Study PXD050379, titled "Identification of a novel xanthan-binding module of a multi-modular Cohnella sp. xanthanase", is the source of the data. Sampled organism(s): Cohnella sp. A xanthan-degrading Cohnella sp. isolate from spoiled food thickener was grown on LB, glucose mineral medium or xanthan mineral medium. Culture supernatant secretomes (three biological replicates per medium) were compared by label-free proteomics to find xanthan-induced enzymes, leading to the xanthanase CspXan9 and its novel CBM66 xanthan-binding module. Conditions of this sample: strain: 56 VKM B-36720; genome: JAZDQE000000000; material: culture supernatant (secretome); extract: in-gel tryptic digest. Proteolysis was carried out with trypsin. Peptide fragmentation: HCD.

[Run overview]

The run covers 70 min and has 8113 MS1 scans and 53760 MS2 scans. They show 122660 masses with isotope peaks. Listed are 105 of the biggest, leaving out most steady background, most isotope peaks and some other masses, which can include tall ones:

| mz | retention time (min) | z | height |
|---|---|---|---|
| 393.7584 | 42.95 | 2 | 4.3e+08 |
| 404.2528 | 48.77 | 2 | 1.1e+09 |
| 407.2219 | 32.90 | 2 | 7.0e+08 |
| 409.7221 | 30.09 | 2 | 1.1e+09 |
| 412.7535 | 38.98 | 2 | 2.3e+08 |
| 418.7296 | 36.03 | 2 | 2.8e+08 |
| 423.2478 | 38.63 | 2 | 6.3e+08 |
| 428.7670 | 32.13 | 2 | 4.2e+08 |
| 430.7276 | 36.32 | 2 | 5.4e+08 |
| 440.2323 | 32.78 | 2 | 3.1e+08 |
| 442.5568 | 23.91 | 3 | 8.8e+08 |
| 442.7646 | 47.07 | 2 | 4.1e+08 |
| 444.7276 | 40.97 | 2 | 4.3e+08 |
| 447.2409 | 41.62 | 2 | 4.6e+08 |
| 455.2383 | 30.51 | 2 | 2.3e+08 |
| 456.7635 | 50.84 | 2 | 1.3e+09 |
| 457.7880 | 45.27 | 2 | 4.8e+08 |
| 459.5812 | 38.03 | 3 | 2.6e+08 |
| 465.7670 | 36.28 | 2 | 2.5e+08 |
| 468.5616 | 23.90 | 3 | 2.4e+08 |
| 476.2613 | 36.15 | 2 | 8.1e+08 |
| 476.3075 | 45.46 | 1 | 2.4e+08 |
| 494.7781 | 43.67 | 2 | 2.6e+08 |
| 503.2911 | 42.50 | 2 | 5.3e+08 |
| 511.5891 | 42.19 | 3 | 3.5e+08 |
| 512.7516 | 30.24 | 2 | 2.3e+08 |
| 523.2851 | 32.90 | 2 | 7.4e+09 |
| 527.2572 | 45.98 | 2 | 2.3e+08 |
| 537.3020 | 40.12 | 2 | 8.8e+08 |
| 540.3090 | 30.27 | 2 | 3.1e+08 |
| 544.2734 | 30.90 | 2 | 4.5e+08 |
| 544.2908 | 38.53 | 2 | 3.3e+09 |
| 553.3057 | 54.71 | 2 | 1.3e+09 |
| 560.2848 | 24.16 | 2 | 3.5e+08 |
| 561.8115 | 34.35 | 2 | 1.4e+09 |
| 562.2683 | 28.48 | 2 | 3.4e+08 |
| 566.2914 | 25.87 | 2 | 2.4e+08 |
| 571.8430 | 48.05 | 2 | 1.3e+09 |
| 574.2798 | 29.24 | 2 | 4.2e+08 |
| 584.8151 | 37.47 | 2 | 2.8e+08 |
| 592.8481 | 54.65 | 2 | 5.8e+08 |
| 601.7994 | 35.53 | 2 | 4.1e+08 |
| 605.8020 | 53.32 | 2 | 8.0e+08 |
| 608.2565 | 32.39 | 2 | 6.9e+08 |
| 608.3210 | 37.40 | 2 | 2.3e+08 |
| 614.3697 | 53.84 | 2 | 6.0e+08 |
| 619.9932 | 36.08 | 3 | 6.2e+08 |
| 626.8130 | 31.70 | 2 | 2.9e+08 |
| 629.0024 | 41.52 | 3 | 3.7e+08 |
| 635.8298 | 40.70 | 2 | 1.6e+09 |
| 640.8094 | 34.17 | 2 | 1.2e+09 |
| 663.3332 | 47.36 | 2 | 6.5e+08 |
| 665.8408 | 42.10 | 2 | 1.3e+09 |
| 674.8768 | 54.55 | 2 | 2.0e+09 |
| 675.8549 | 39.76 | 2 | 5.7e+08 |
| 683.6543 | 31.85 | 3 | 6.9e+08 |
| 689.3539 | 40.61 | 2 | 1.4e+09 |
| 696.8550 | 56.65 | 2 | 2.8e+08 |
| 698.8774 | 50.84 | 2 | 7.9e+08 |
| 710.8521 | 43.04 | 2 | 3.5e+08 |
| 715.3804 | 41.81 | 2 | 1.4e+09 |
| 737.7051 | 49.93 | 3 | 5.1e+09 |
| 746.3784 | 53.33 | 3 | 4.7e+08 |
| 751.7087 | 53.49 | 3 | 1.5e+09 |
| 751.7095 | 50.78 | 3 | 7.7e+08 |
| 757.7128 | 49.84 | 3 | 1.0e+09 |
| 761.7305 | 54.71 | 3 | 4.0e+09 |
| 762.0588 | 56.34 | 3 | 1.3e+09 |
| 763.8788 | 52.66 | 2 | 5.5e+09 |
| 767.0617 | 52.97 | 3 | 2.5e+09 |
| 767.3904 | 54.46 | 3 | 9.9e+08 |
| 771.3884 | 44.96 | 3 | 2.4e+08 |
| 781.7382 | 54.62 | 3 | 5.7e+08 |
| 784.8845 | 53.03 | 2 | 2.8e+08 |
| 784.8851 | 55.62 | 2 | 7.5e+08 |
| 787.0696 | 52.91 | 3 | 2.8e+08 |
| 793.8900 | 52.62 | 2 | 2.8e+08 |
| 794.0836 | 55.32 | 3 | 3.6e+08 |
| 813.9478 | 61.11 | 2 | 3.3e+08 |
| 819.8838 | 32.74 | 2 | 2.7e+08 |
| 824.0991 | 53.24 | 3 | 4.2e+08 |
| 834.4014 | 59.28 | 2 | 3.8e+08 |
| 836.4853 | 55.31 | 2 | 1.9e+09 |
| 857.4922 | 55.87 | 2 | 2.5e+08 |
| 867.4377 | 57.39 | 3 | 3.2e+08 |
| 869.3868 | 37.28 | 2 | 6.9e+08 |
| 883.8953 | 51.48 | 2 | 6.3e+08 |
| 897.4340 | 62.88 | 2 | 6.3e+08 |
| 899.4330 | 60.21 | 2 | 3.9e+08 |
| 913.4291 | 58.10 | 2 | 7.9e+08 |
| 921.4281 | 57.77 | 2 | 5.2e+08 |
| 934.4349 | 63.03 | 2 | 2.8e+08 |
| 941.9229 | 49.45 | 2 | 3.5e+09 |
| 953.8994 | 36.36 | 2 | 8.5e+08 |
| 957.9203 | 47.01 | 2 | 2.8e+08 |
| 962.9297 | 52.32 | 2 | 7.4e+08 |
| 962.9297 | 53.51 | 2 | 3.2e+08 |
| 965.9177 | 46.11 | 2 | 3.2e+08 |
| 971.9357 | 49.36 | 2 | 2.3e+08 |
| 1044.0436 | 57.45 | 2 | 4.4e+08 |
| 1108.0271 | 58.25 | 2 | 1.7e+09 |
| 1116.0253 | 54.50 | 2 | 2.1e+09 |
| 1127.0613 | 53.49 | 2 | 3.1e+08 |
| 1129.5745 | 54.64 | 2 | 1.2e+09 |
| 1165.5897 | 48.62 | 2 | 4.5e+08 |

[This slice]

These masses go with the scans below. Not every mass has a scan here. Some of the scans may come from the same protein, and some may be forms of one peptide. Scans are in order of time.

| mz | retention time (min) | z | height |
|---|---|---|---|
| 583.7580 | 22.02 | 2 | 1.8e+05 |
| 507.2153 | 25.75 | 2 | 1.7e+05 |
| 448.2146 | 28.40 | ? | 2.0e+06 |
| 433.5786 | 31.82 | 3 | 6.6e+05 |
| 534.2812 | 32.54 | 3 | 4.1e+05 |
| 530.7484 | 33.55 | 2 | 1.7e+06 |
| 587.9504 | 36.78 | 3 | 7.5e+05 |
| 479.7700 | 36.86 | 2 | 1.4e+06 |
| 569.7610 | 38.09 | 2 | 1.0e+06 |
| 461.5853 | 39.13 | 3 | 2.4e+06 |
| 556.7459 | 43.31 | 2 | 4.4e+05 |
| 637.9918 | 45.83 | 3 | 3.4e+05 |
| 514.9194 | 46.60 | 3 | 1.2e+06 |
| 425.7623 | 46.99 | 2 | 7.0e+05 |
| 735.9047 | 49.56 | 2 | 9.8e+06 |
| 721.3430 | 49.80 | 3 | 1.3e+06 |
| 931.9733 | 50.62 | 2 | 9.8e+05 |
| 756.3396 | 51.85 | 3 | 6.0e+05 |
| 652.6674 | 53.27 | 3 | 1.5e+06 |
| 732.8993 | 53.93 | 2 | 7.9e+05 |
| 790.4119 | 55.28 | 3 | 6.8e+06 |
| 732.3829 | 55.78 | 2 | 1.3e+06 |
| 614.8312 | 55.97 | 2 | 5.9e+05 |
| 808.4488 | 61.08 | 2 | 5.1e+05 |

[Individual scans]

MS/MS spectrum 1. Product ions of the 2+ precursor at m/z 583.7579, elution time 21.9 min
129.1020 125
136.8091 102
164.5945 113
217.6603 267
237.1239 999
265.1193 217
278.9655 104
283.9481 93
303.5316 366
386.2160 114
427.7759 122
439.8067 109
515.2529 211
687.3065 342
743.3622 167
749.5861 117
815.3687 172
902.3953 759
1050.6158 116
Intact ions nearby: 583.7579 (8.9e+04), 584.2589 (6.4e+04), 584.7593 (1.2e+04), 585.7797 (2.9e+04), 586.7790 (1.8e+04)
Fragment ions: y3+ +PNR 386.2160 | y4+ +E 515.2529 | y6+ +GD 687.3065 | y7+ +Q 815.3687 | y8+ +S 902.3953 | b2+ +TY 265.1193 | a2+ 237.1239
Candidates, best first:
1. TYSQGDEPNR, 99%
Source protein: RNA-binding protein KhpB (jag, A0ABT6TRK1, Cohnella hashimotonis)

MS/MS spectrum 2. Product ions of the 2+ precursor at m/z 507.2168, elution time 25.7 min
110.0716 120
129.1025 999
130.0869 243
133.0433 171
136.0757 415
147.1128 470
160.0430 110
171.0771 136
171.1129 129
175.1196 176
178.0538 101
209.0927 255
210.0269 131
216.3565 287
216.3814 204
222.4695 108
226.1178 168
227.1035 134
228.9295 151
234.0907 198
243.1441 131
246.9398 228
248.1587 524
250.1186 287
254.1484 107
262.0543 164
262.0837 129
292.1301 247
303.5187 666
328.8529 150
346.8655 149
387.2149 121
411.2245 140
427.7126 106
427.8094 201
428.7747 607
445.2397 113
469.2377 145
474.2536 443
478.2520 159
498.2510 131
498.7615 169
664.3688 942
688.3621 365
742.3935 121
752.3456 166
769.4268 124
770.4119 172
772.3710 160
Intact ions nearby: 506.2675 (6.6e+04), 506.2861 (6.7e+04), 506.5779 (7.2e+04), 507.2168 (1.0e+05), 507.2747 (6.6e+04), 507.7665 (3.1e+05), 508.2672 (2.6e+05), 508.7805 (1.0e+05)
Fragment ions: y1+ +K 147.1128 | y2+ +T 248.1587 | y4+ +PE 474.2536 | y6+ +YD 752.3456 | b2+ +C[Carbamidomethyl]T 262.0837 | y1-H2O+ 129.1025 | y1-NH3+ 130.0869 | a1+ 133.0433 | a2+ 234.0907 | immonium Y 136.0757
Candidates, best first:
1. C[Carbamidomethyl]TYDPETK, 55%
Source protein: Glutamine--tRNA ligase (glnS, A0ABT6TI55, Cohnella hashimotonis), if the peptide is right

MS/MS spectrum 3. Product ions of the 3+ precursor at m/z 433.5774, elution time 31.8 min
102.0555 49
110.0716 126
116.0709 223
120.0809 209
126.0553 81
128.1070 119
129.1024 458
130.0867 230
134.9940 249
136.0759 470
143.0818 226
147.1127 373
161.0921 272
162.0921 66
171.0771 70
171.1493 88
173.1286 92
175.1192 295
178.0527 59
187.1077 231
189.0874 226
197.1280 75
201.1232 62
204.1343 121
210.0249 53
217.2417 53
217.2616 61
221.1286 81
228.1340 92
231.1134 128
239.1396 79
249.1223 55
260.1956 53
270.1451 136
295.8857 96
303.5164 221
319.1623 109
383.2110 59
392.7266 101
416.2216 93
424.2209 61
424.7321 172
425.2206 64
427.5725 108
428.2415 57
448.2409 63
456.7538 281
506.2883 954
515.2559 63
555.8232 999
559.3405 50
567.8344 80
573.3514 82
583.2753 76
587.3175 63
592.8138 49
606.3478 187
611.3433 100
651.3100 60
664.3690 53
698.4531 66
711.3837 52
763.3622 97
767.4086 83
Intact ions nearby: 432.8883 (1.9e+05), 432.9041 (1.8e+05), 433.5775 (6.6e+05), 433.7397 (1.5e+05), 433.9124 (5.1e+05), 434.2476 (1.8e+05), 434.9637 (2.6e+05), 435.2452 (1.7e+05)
Fragment ions: y1+ +R 175.1192 | y4+ +PQD 515.2559 | y6++ +IR 392.7266 | y7++ +Q 456.7538 | y8++ +V 506.2883 | y9++ +V 555.8232 | y10++ +T 606.3478 | b2+ +ST 189.0874 | y7-NH3++ 448.2409 | b2-H2O+ 171.0771 | b3-H2O+ 270.1451 | b6-NH3+ 611.3433 | a2+ 161.0921 | p-H2O+++ 427.5725 | int(TV-CO) 173.1286 | int(TV) 201.1232 | int(VQ) 228.1340
Candidates, best first:
1. STVVQIRPQDR, 99%
Source protein: NAD(P)/FAD-dependent oxidoreductase (KB449_04890, A0ABT6TBR7, Cohnella hashimotonis)

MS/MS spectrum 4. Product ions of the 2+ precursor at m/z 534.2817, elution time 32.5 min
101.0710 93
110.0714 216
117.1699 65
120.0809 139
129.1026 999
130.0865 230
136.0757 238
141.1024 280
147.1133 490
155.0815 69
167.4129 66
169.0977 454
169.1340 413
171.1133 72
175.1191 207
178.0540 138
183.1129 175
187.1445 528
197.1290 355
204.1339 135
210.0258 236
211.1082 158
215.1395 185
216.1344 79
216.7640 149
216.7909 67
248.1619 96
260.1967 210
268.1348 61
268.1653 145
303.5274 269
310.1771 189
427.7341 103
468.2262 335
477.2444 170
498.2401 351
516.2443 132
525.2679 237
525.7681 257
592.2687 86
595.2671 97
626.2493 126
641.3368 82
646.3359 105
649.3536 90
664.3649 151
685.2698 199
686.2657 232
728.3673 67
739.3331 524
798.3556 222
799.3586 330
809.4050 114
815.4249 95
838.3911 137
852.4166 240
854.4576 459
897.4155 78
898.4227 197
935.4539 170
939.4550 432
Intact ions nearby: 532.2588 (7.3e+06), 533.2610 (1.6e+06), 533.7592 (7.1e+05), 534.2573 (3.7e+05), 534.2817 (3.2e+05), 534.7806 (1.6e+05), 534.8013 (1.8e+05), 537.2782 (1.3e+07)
Fragment ions: y1+ +R 175.1191 | y4+ +SNT 477.2444 | y5+ +D 592.2687 | y6+ +F 739.3331 | y7+ +L 852.4166 | y8+ +S 939.4550 | b2+ +KS 216.1344 | p-H2O++ 525.2679 | p-NH3++ 525.7681 | immonium F 120.0809
Candidates, best first:
1. KSLFDSNTR, 90%
Source protein: L-aspartate oxidase (nadB, A0ABT6TTW5, Cohnella hashimotonis)

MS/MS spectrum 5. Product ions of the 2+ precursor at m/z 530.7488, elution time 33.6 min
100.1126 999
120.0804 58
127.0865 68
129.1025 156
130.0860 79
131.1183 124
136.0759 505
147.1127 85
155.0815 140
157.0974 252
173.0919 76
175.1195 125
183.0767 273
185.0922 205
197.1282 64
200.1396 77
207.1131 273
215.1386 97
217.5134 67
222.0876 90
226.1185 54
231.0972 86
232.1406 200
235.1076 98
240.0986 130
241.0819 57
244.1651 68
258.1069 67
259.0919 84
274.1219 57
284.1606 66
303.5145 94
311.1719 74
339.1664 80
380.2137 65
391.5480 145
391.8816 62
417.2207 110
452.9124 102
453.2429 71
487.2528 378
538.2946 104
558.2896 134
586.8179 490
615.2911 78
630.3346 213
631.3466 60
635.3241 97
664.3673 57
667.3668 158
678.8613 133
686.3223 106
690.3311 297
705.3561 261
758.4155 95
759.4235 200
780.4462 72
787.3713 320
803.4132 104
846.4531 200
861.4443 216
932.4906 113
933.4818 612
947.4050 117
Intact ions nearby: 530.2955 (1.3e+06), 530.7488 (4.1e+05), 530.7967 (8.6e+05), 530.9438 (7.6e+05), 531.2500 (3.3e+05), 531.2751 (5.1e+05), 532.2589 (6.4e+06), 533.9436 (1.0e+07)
Fragment ions: y1+ +R 175.1195 | y4+ +YNY 615.2911 | y5+ +A 686.3223 | y6+ +T 787.3713 | y7+ +C[Carbamidomethyl] 947.4050 | b2+ +IC[Carbamidomethyl] 274.1219 | immonium Y 136.0759
Candidates, best first:
1. IC[Carbamidomethyl]TAYNYR, 90%
Source protein: Adenylosuccinate synthetase (purA, A0ABT6TRT8, Cohnella hashimotonis)

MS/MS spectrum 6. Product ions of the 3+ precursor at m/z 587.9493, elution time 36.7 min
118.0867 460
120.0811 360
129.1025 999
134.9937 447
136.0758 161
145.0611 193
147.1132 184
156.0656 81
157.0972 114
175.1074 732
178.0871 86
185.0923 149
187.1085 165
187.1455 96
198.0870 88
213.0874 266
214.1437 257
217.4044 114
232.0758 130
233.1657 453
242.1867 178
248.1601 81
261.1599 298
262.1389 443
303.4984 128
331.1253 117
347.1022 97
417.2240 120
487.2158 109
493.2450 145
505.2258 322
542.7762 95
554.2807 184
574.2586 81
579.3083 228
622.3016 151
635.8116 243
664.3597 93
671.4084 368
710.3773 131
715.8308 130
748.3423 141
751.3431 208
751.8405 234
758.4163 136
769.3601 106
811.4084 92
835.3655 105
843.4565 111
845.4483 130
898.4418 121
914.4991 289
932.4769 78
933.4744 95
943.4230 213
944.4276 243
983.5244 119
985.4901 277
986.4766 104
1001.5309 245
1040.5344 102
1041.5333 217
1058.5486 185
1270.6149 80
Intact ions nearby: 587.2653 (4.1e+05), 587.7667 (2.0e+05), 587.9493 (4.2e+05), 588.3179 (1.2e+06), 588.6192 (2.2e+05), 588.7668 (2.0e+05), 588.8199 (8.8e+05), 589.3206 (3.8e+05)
Fragment ions: y4+ 417.2240 | y5+ +H 554.2807 | y7+ +GV 710.3773 | y8+ +T 811.4084 | y9+ +S 898.4418 | y10+ +S 985.4901 | y10++ 493.2450 | y11++ +V 542.7762 | y13+ +GE 1270.6149 | y13++ 635.8116 | y14++ +C[Carbamidomethyl] 715.8308 | y15++ +A 751.3431 | b2+ +LF 261.1599 | a2+ 233.1657 | int(C[Carbamidomethyl]GE) 347.1022 | immonium F 120.0811 | y15++ iso1 751.8405
Candidates, best first:
1. LFAC[Carbamidomethyl]GEVSSTGVHGANR, 99%
Source protein: L-aspartate oxidase (nadB, A0ABT6TTW5, Cohnella hashimotonis)

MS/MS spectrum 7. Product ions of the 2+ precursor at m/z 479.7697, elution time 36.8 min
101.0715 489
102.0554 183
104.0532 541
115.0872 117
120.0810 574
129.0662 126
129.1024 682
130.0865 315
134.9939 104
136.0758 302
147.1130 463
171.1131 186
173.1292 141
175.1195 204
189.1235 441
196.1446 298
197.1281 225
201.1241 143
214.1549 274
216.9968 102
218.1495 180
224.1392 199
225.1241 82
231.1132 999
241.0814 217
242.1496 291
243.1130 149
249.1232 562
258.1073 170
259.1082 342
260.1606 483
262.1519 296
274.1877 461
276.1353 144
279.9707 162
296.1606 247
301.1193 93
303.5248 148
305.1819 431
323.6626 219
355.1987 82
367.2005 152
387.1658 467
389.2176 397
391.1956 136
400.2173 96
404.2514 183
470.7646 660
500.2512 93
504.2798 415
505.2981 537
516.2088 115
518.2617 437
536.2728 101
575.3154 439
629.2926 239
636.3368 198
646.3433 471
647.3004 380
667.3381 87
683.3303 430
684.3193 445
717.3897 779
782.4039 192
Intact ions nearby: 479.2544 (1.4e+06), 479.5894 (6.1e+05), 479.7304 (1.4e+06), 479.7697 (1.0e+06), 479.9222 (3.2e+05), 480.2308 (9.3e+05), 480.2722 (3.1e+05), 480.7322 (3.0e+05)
Fragment ions: y1+ +R 175.1195 | y2+ +S 262.1519 | y3+ +E 391.1956 | y4+ +L 504.2798 | y5+ +A 575.3154 | y7+ +AA 717.3897 | b2+ +QL 242.1496 | b2-H2O+ 224.1392 | b2-NH3+ 225.1241 | b3-NH3+ 296.1606 | b4-NH3+ 367.2005 | a1+ 101.0715 | a2+ 214.1549 | p-H2O++ 470.7646 | immonium E 102.0554
Candidates, best first:
1. QLAAALESR, 99%
Source protein: Phage protein Gp138 N-terminal domain-containing protein (KB449_26420, A0ABT6TNT0, Cohnella hashimotonis)

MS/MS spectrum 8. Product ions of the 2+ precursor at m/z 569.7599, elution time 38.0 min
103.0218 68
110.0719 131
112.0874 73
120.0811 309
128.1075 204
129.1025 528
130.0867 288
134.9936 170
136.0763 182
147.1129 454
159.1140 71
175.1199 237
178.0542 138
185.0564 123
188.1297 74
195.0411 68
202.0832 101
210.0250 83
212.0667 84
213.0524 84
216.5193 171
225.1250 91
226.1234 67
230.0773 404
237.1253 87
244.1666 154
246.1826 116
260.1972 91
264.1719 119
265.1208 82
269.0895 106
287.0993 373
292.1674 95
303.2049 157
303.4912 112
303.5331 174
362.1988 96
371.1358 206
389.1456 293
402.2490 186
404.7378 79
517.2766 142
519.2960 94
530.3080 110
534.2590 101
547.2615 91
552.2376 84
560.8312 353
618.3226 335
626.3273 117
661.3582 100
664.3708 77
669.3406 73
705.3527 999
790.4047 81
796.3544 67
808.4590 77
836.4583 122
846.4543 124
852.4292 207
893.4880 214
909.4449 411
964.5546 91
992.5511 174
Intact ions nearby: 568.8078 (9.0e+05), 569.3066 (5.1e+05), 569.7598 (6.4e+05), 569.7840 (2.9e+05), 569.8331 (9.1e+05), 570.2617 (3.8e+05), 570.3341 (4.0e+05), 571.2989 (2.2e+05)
Fragment ions: y1+ +R 175.1199 | y3+ +NL 402.2490 | y4+ +D 517.2766 | y5+ +T 618.3226 | y6+ +S 705.3527 | y7+ +F 852.4292 | y8+ +G 909.4449 | b2+ +DN 230.0773 | b3+ +G 287.0993 | b2-H2O+ 212.0667 | b2-NH3+ 213.0524 | b3-H2O+ 269.0895 | a2+ 202.0832 | immonium R-NH3 112.0874 | immonium F 120.0811
Candidates, best first:
1. DNGFSTDNLR, 99%
Source protein: Adenylosuccinate synthetase (purA, A0ABT6TRT8, Cohnella hashimotonis)

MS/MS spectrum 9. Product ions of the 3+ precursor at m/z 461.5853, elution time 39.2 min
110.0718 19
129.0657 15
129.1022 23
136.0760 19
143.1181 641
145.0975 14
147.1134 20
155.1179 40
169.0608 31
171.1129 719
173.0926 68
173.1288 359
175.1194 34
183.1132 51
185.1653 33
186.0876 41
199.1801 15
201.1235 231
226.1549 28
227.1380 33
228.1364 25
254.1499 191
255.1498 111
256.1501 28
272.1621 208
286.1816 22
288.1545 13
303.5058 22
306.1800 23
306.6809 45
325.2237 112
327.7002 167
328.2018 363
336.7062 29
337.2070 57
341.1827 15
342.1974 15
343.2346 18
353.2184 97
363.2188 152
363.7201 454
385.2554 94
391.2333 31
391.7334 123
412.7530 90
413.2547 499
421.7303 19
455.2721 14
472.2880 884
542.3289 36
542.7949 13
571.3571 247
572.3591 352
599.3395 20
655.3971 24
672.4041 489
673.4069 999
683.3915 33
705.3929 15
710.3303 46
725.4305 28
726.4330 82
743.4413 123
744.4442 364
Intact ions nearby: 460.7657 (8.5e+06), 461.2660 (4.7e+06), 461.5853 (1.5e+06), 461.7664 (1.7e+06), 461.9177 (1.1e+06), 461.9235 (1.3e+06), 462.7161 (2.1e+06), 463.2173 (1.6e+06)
Fragment ions: y1+ +K 147.1134 | y5+ 542.3289 | y6+ +Y 705.3929 | y7++ +H 421.7303 | y9++ +IE 542.7949 | y10++ +L 599.3395 | b2+ +GQ 186.0876 | y1-H2O+ 129.1022 | b2-NH3+ 169.0608 | immonium H 110.0718 | immonium Y 136.0760
Candidates, best first:
1. GQLIEHYPANLK, 90%
Source protein: Adenylosuccinate synthetase (purA, A0ABT6TRT8, Cohnella hashimotonis)

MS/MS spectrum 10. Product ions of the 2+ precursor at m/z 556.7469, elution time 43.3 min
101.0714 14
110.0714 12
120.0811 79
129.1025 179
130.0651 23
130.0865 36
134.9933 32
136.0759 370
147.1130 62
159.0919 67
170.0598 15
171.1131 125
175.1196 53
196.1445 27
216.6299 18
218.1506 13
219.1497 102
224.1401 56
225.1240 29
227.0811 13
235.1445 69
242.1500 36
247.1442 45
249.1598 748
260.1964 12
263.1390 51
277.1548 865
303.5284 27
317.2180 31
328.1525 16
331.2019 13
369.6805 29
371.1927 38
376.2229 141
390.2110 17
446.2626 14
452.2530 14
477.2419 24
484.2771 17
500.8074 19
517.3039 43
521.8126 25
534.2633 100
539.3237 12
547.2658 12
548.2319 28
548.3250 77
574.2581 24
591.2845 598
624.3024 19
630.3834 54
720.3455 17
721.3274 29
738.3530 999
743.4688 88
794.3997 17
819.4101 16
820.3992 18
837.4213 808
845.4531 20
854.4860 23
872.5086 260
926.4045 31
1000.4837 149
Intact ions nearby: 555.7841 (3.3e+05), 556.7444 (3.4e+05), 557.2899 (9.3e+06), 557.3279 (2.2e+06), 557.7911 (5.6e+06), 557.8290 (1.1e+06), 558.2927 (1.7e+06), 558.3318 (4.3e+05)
Fragment ions: y1+ +K 147.1130 | y2+ +A 218.1506 | y4+ +SF 452.2530 | y6+ +GD 624.3024 | y9+ +GNM 926.4045 | y1-H2O+ 129.1025 | y1-NH3+ 130.0865 | p-NH3++ 548.2319 | immonium F 120.0811 | immonium W 159.0919
Candidates, best first:
1. WGNMGDSFAK, 50%
2. WGMNGDSFAK, 40%
The order of two neighbouring residues is in doubt.
Source protein: Carbohydrate ABC transporter substrate-binding protein (CUT1 family) (DFP98_14625, A0A3D9HZT4, Cohnella phaseoli), if the peptide is right

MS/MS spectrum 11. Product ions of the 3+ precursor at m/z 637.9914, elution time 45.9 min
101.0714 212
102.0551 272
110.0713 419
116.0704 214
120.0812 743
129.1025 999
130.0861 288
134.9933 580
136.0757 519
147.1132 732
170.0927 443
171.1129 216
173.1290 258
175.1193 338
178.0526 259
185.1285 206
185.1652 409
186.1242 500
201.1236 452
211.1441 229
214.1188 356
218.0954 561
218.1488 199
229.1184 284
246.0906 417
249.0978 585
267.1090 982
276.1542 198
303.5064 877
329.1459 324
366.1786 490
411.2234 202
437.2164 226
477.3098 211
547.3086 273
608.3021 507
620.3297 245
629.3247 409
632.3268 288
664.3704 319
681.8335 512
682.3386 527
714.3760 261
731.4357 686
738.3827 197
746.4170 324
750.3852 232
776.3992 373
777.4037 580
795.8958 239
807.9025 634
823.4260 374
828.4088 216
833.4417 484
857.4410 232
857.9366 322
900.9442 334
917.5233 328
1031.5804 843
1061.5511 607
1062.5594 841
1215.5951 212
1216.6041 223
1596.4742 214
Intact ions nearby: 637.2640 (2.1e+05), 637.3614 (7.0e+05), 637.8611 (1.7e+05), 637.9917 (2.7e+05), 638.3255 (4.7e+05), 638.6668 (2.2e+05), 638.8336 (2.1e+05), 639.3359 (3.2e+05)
Fragment ions: none
Candidates, best first: no confident match

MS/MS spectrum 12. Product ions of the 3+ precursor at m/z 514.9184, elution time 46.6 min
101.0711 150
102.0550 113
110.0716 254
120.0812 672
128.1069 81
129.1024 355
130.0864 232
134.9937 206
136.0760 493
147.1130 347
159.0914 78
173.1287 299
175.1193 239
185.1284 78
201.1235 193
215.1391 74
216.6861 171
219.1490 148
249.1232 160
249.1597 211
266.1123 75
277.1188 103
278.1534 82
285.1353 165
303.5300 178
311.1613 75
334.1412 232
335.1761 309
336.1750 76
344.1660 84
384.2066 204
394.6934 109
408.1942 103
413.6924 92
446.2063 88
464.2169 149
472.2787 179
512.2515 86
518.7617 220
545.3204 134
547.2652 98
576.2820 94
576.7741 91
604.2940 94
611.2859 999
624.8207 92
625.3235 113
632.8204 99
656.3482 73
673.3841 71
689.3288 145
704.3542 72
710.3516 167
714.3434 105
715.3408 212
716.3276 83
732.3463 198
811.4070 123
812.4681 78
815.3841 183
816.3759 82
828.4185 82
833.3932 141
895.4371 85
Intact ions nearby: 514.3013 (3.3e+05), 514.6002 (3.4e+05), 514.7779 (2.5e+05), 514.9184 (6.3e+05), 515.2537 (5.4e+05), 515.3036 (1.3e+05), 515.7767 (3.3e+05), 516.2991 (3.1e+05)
Fragment ions: y1+ +K 147.1130 | y2+ +M 278.1534 | y3+ +G 335.1761 | y4+ +E 464.2169 | y5+ +F 611.2859 | y6+ +V 710.3516 | y7+ +T 811.4070 | b3+ +VFH 384.2066 | b4+ +Y 547.2652 | b5+ +G 604.2940 | b6+ +Q 732.3463 | b7+ +T 833.3932 | y1-H2O+ 129.1024 | y1-NH3+ 130.0864 | y4-H2O+ 446.2063 | b6-H2O+ 714.3434 | b7-H2O+ 815.3841 | b7-NH3+ 816.3759 | b7-H2O++ 408.1942 | a2+ 219.1490 | a6+ 704.3542 | int(TV-CO) 173.1287 | int(TV) 201.1235 | int(FE-CO) 249.1232 | int(FE) 277.1188 | int(FH) 285.1353 | int(FEG) 334.1412 | immonium Q 101.0711 | immonium E 102.0550 | immonium H 110.0716 | immonium F 120.0812 | immonium Y 136.0760
Candidates, best first:
1. VFHYGQTVFEGMK, 99%
Source protein: Branched-chain-amino-acid aminotransferase (KB449_34035, A0ABT6TT14, Cohnella hashimotonis)

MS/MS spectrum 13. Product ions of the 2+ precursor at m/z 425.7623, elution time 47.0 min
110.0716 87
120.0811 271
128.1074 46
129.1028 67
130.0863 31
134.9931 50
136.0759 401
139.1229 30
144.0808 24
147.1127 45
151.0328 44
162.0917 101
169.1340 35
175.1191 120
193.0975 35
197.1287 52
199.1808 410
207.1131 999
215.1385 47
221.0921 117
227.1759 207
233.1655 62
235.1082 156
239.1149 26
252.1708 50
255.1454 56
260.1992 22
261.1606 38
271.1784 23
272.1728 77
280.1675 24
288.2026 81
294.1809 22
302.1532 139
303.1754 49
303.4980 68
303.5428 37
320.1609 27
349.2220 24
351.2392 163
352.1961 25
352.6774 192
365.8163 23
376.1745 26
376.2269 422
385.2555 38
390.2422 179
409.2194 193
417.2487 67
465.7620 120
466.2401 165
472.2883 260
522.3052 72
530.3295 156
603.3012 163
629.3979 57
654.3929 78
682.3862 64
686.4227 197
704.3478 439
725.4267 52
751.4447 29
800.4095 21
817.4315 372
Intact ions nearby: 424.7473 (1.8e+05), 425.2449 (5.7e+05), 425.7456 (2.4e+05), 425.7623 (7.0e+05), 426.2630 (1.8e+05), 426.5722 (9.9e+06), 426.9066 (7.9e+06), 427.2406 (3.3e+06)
Fragment ions: y1+ +R 175.1191 | y2+ +L 288.2026 | y3+ +P 385.2555 | y6+ +TPA 654.3929 | y7+ +P 751.4447 | y7++ 376.2269 | b2+ +VP 197.1287 | y2-NH3+ 271.1784 | b3-H2O+ 280.1675 | a2+ 169.1340 | p-NH3++ 417.2487
Candidates, best first:
1. VPTPAPLR, 65%
Source protein: Uncharacterized protein (DFP98_11610, A0A3D9JMD8, Cohnella phaseoli), if the peptide is right
Likely co-fragmented peptide: SFLIITHYQR [z=3] - b2+ 235.1082 | y2+ 303.1754 | y3+ 466.2401 | y4+ 603.3012 | y5+ 704.3478 | y6+ 817.4315

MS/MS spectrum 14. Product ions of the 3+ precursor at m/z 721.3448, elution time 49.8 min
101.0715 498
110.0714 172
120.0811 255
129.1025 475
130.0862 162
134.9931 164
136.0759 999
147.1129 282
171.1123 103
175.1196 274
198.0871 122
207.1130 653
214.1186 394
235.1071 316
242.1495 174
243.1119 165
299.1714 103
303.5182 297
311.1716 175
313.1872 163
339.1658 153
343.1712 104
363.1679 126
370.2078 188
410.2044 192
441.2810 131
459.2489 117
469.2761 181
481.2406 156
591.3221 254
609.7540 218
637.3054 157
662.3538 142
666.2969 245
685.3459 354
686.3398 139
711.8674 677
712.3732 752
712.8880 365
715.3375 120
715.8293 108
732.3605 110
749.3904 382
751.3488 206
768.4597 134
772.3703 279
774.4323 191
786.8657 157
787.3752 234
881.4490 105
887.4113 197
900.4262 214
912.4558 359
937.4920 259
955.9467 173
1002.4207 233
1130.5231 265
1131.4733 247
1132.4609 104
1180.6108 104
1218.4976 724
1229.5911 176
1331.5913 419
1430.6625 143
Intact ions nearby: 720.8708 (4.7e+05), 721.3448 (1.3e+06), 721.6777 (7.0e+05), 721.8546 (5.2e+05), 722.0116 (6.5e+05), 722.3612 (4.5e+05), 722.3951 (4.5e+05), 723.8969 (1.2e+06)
Fragment ions: y1+ +R 175.1196 | y3+ +FH 459.2489 | y5+ +PE 685.3459 | y5++ 343.1712 | y6+ +S 772.3703 | y7+ +D 887.4113 | y8+ +D 1002.4207 | y9+ +E 1131.4733 | y10+ +S 1218.4976 | y10++ 609.7540 | y11+ +I 1331.5913 | y11++ 666.2969 | y12+ +V 1430.6625 | y12++ 715.8293 | y13++ +A 751.3488 | y14++ +A 786.8657 | y17++ +GGI 900.4262 | b2+ +YA 235.1071 | b3+ +Q 363.1679 | b8+ 732.3605 | y18-NH3++ 955.9467 | a2+ 207.1130 | p-H2O+++ 715.3375 | int(GI) 171.1123 | int(GIA) 242.1495 | int(GGIA) 299.1714 | int(GIAA) 313.1872 | immonium Q 101.0715 | immonium H 110.0714 | immonium F 120.0811 | immonium Y 136.0759
Candidates, best first:
1. YAQGGIAAVISEDDSPEFHR, 99%
Source protein: L-aspartate oxidase (nadB, A0ABT6TTW5, Cohnella hashimotonis)

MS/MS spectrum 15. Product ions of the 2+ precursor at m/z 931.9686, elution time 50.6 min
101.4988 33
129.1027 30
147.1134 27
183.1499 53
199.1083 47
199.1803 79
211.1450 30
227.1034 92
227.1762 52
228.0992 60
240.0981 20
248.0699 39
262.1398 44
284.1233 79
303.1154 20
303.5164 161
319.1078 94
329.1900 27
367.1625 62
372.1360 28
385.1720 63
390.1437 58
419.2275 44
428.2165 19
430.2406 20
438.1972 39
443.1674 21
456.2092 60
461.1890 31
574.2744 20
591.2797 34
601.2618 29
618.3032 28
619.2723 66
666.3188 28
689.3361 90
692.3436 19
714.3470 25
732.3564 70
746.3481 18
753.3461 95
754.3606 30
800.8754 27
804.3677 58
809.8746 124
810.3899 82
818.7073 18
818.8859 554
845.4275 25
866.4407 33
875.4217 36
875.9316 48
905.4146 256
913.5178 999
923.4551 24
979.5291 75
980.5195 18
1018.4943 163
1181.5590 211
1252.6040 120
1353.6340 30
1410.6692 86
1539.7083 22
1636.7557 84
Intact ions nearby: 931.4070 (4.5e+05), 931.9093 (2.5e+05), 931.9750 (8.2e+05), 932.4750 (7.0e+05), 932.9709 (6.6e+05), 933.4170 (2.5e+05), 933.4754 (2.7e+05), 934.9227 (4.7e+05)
Fragment ions: y3+ +GPR 329.1900 | y4+ +T 430.2406 | y6+ +GM 618.3032 | y7+ +A 689.3361 | y8+ +D 804.3677 | y9+ +T 905.4146 | y10+ +L 1018.4943 | y11+ +Y 1181.5590 | y11++ 591.2797 | y12+ +A 1252.6040 | y13+ +T 1353.6340 | y14+ +G 1410.6692 | y15+ +E 1539.7083 | y16+ +P 1636.7557 | y16++ 818.8859 | y17++ +L 875.4217 | b2+ +IL 227.1762 | b8+ 845.4275 | y16-H2O++ 809.8746 | a2+ 199.1803 | p-NH3++ 923.4551 | int(LP-CO) 183.1499 | int(PE-CO) 199.1083 | int(LP) 211.1450 | int(PE) 227.1034 | int(PEG) 284.1233 | int(PEGT) 385.1720 | int(PEGTA) 456.2092 | int(PEGTAY) 619.2723
Candidates, best first:
1. ILPEGTAYLTDAGMTGPR, 99%
Source protein: Metallophosphoesterase (DFP98_103330, A0A3D9KJ63, Cohnella phaseoli)

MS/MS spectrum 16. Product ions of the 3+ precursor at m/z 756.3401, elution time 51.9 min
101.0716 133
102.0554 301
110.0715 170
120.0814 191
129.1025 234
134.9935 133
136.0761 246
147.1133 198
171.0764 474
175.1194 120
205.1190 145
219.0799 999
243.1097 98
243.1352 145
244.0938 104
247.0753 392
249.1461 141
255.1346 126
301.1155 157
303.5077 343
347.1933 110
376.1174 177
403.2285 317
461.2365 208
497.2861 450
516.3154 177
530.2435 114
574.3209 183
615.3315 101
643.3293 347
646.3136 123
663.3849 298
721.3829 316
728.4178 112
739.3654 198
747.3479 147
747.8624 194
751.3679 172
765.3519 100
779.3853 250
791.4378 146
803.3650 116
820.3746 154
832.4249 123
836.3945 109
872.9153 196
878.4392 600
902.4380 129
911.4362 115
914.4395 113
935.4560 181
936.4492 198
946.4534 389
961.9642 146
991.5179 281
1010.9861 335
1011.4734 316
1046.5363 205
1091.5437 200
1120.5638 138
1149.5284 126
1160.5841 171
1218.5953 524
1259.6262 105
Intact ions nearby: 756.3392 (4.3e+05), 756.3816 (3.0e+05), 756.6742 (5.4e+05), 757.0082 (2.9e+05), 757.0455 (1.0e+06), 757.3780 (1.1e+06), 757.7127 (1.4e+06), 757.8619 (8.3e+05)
Fragment ions: y1+ +R 175.1194 | y5+ 497.2861 | y5++ 249.1461 | y7+ +C[Carbamidomethyl]Y 820.3746 | y11+ 1218.5953 | y15++ 872.9153 | y16++ +F 946.4534 | y17++ +E 1010.9861 | b2+ +DM 247.0753 | b3+ +E 376.1174 | y6-NH3+ 643.3293 | a2+ 219.0799 | immonium Q 101.0716 | immonium E 102.0554 | immonium H 110.0715 | immonium F 120.0814 | immonium Y 136.0761
Candidates, best first:
1. DMEFNQFHPTSLC[Carbamidomethyl]YPGAPR, 90%
Source protein: L-aspartate oxidase (nadB, A0ABT6TTW5, Cohnella hashimotonis)

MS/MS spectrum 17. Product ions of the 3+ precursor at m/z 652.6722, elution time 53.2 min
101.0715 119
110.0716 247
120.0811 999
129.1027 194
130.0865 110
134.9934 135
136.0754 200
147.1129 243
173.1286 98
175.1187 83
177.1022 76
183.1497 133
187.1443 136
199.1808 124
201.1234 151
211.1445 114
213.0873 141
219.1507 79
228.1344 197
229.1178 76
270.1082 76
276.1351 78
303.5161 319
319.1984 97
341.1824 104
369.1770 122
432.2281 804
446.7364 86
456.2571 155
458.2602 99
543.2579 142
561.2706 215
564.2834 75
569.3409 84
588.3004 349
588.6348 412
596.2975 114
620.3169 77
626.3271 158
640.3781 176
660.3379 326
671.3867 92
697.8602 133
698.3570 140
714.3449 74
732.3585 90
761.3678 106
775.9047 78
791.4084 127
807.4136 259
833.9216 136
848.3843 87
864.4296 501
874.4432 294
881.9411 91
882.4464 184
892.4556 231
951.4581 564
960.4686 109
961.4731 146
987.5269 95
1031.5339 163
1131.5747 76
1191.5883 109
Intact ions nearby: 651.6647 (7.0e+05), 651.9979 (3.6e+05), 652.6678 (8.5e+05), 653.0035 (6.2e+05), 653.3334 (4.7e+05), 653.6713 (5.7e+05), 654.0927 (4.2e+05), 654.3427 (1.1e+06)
Fragment ions: y1+ +K 147.1129 | y4+ +PGM 432.2281 | y5+ +E 561.2706 | y6+ +V 660.3379 | y7+ +F 807.4136 | y8+ +G 864.4296 | y9+ +S 951.4581 | b2+ +IN 228.1344 | b7+ 791.4084 | b8+ +T 892.4556 | b8++ 446.7364 | b13++ 698.3570 | y1-H2O+ 129.1027 | y1-NH3+ 130.0865 | y5-H2O+ 543.2579 | b8-H2O+ 874.4432 | b9-H2O+ 987.5269 | b11-H2O+ 1131.5747 | int(SL-CO) 173.1286 | int(SL) 201.1234 | int(VE) 229.1178 | immonium H 110.0716 | immonium F 120.0811
Candidates, best first:
1. INPHSLETLSGFVEPGMK, 99%
Source protein: Glutamine--tRNA ligase (glnS, A0ABT6TI55, Cohnella hashimotonis)

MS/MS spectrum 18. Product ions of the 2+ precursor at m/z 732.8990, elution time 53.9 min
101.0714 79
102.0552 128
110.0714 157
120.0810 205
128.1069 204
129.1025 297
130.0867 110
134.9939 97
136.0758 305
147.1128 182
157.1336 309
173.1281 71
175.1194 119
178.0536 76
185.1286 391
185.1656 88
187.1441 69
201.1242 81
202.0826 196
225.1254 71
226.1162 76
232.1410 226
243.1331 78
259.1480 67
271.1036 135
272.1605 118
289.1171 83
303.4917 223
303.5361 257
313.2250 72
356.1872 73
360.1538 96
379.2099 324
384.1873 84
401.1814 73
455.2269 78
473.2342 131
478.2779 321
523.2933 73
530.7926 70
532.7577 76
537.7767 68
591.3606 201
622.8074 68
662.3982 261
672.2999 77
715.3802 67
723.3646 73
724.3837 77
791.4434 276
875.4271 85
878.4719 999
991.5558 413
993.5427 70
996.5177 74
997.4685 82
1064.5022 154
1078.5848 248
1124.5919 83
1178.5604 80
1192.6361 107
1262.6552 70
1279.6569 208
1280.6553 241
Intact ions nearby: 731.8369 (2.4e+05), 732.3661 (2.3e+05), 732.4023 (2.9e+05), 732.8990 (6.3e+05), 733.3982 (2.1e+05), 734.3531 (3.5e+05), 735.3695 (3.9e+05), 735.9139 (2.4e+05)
Fragment ions: y1+ +R 175.1194 | y2+ +G 232.1410 | y3+ +F 379.2099 | y4+ +V 478.2779 | y5+ +I 591.3606 | y6+ +A 662.3982 | y7+ +E 791.4434 | y8+ +S 878.4719 | y9+ +L 991.5558 | y10+ +S 1078.5848 | y11+ +N 1192.6361 | y12+ +S 1279.6569 | b2+ +LA 185.1286 | b3+ +S 272.1605 | b5+ +NS 473.2342 | y10-H2O++ 530.7926 | y12-NH3+ 1262.6552 | b5-H2O+ 455.2269 | a2+ 157.1336 | int(SL-CO) 173.1281 | int(SL) 201.1242 | int(SN) 202.0826 | int(ASNS) 360.1538 | immonium E 102.0552 | immonium F 120.0810 | y12+ iso1 1280.6553
Candidates, best first:
1. LASNSLSEAIVFGR picked at isotope +1, 99%
Source protein: L-aspartate oxidase (nadB, A0ABT6TTW5, Cohnella hashimotonis)

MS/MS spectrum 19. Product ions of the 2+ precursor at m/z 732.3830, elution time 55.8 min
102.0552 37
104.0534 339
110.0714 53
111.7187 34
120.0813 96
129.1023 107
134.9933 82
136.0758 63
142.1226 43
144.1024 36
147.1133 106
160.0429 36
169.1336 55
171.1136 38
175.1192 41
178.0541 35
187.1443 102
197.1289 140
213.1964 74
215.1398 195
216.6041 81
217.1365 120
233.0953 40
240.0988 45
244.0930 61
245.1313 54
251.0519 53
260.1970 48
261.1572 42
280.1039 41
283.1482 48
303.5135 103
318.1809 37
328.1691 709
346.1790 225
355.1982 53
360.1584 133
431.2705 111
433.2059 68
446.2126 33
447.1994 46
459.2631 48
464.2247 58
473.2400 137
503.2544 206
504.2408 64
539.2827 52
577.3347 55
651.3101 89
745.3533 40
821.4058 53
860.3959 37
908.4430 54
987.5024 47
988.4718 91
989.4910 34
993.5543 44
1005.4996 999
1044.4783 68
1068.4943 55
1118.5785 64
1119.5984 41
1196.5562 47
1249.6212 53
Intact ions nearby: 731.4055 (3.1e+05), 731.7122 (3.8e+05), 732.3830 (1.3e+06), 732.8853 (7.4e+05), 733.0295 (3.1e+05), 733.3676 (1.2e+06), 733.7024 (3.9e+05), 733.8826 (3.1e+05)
Fragment ions: y1+ +K 147.1133 | y2+ +N 261.1572 | y4+ +NE 504.2408 | y5+ +F 651.3101 | y7+ +GI 821.4058 | y8+ +S 908.4430 | y9+ +P 1005.4996 | y9++ 503.2544 | y10+ +I 1118.5785 | y11+ +M 1249.6212 | b2+ +LT 215.1398 | b3+ +M 346.1790 | b4+ +I 459.2631 | y1-H2O+ 129.1023 | y8-NH3++ 446.2126 | y9-H2O+ 987.5024 | y9-NH3+ 988.4718 | b2-H2O+ 197.1289 | b3-H2O+ 328.1691 | a2+ 187.1443 | a3+ 318.1809 | a4+ 431.2705 | int(GI) 171.1136 | int(MI-CO) 217.1365 | int(TM) 233.0953 | int(NE) 244.0930 | int(MI) 245.1313 | int(IPSG) 355.1982 | immonium E 102.0552 | immonium M 104.0534 | immonium F 120.0813
Candidates, best first:
1. LTMIPSGIFNENK, 99%
Source protein: Adenylosuccinate synthetase (purA, A0ABT6TRT8, Cohnella hashimotonis)

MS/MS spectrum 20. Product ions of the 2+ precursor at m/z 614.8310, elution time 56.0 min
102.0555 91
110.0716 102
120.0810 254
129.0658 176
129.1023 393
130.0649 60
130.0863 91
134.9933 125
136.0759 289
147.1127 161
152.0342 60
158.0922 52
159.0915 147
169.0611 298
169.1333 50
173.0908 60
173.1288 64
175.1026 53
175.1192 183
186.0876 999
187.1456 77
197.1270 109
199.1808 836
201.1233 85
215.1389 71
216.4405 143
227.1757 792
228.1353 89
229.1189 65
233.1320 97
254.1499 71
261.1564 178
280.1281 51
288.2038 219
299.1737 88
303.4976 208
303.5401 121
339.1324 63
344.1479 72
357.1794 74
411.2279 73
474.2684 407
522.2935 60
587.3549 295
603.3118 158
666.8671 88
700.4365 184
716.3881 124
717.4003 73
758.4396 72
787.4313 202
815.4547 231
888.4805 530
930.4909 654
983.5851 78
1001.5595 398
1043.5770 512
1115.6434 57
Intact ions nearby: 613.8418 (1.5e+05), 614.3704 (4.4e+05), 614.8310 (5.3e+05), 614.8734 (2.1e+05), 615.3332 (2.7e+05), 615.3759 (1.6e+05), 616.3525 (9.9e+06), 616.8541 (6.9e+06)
Fragment ions: y1+ +R 175.1192 | y2+ +I 288.2038 | y4+ +GE 474.2684 | y5+ +L 587.3549 | y6+ +L 700.4365 | y8+ +DD 930.4909 | y9+ +I 1043.5770 | y9++ 522.2935 | b2+ +GQ 186.0876 | b3+ +I 299.1737 | b2-NH3+ 169.0611 | a2+ 158.0922 | int(IDD) 344.1479 | int(QID) 357.1794 | immonium E 102.0555
Candidates, best first:
1. GQIDDLLGEIR, 99%
Source protein: UvrABC system protein B (uvrB, A0ABT6TU65, Cohnella hashimotonis)

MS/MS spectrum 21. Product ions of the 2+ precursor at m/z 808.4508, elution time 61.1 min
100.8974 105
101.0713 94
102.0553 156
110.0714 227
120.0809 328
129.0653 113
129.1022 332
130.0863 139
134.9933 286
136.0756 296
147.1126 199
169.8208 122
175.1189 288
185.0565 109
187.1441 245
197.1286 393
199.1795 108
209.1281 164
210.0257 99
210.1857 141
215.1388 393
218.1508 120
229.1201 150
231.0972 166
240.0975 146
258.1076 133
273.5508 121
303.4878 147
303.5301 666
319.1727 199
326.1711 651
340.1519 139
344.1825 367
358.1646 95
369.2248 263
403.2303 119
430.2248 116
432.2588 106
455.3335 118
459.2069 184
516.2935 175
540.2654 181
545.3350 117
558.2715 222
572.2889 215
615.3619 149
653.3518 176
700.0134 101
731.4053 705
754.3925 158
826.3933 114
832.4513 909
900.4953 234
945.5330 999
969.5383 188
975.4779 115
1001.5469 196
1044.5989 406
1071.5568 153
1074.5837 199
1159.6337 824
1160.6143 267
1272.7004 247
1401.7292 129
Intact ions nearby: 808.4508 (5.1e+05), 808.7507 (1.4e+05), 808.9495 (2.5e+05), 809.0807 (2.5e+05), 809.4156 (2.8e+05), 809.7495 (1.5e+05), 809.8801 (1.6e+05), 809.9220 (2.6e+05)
Fragment ions: y1+ +R 175.1189 | y3+ +GS 319.1727 | y4+ +I 432.2588 | y5+ +I 545.3350 | y7+ +GE 731.4053 | y8+ +T 832.4513 | y9+ +L 945.5330 | y10+ +V 1044.5989 | y11+ +D 1159.6337 | y12+ +I 1272.7004 | b2+ +IT 215.1388 | b3+ +E 344.1825 | b5+ +ID 572.2889 | b10+ 1071.5568 | b2-H2O+ 197.1286 | b3-H2O+ 326.1711 | b6-H2O+ 653.3518 | a2+ 187.1441 | int(ID) 229.1201 | int(TE) 231.0972 | int(TEID) 459.2069 | immonium E 102.0553
Candidates, best first:
1. ITEIDVLTGEIIGSR, 99%
Source protein: UvrABC system protein B (uvrB, A0ABT6TU65, Cohnella hashimotonis)

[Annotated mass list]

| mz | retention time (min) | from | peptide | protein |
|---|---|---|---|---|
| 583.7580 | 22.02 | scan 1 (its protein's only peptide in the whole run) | TYSQGDEPNR | jag (rests on one peptide) |
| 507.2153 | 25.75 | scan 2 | C[Carbamidomethyl]TYDPETK (uncertain) | glnS, if the peptide is right |
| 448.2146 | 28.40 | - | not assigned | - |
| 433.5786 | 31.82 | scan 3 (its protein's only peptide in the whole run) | STVVQIRPQDR | NAD(P)/FAD-dependent oxidoreductase (A0ABT6TBR7) (rests on one peptide) |
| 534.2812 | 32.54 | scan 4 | KSLFDSNTR | nadB |
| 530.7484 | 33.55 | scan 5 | IC[Carbamidomethyl]TAYNYR | purA |
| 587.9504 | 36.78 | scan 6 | LFAC[Carbamidomethyl]GEVSSTGVHGANR | nadB |
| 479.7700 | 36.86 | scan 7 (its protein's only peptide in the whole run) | QLAAALESR | Phage protein Gp138 N-terminal domain-containing protein (A0ABT6TNT0) (rests on one peptide) |
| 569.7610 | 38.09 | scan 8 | DNGFSTDNLR | purA |
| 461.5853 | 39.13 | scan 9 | GQLIEHYPANLK | purA |
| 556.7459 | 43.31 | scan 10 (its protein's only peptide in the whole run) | WGNMGDSFAK (uncertain) | Carbohydrate ABC transporter substrate-binding protein (CUT1 family) (A0A3D9HZT4), if the peptide is right (rests on one peptide) |
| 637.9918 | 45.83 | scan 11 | not assigned | - |
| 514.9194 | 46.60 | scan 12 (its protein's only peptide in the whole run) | VFHYGQTVFEGMK | Branched-chain-amino-acid aminotransferase (A0ABT6TT14) (rests on one peptide) |
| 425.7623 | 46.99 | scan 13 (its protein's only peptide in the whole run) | VPTPAPLR (uncertain) | Uncharacterized protein (A0A3D9JMD8), if the peptide is right (rests on one peptide) |
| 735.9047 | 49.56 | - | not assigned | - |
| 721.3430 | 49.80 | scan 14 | YAQGGIAAVISEDDSPEFHR | nadB |
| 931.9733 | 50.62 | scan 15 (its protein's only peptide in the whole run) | ILPEGTAYLTDAGMTGPR | Metallophosphoesterase (A0A3D9KJ63) (rests on one peptide) |
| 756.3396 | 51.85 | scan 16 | DMEFNQFHPTSLC[Carbamidomethyl]YPGAPR | nadB |
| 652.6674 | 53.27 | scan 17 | INPHSLETLSGFVEPGMK | glnS |
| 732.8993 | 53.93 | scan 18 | LASNSLSEAIVFGR picked at isotope +1 | nadB |
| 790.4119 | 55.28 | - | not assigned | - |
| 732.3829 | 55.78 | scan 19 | LTMIPSGIFNENK | purA |
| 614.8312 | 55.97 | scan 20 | GQIDDLLGEIR | uvrB |
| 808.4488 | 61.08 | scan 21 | ITEIDVLTGEIIGSR | uvrB |

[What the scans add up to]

- Scans 4, 6, 14, 16 and 18: 5 peptides of L-aspartate oxidase (nadB, A0ABT6TTW5, Cohnella hashimotonis). These scans cover residues 49-77, 235-253 and 368-398 of its 537 residues.
- Scans 5, 8, 9 and 19: 4 peptides of Adenylosuccinate synthetase (purA, A0ABT6TRT8, Cohnella hashimotonis). These scans cover residues 52-64, 88-97 and 342-361 of its 428 residues.
- Scans 20 and 21: 2 peptides of UvrABC system protein B (uvrB, A0ABT6TU65, Cohnella hashimotonis). These scans cover residues 226-240 and 431-441 of its 662 residues.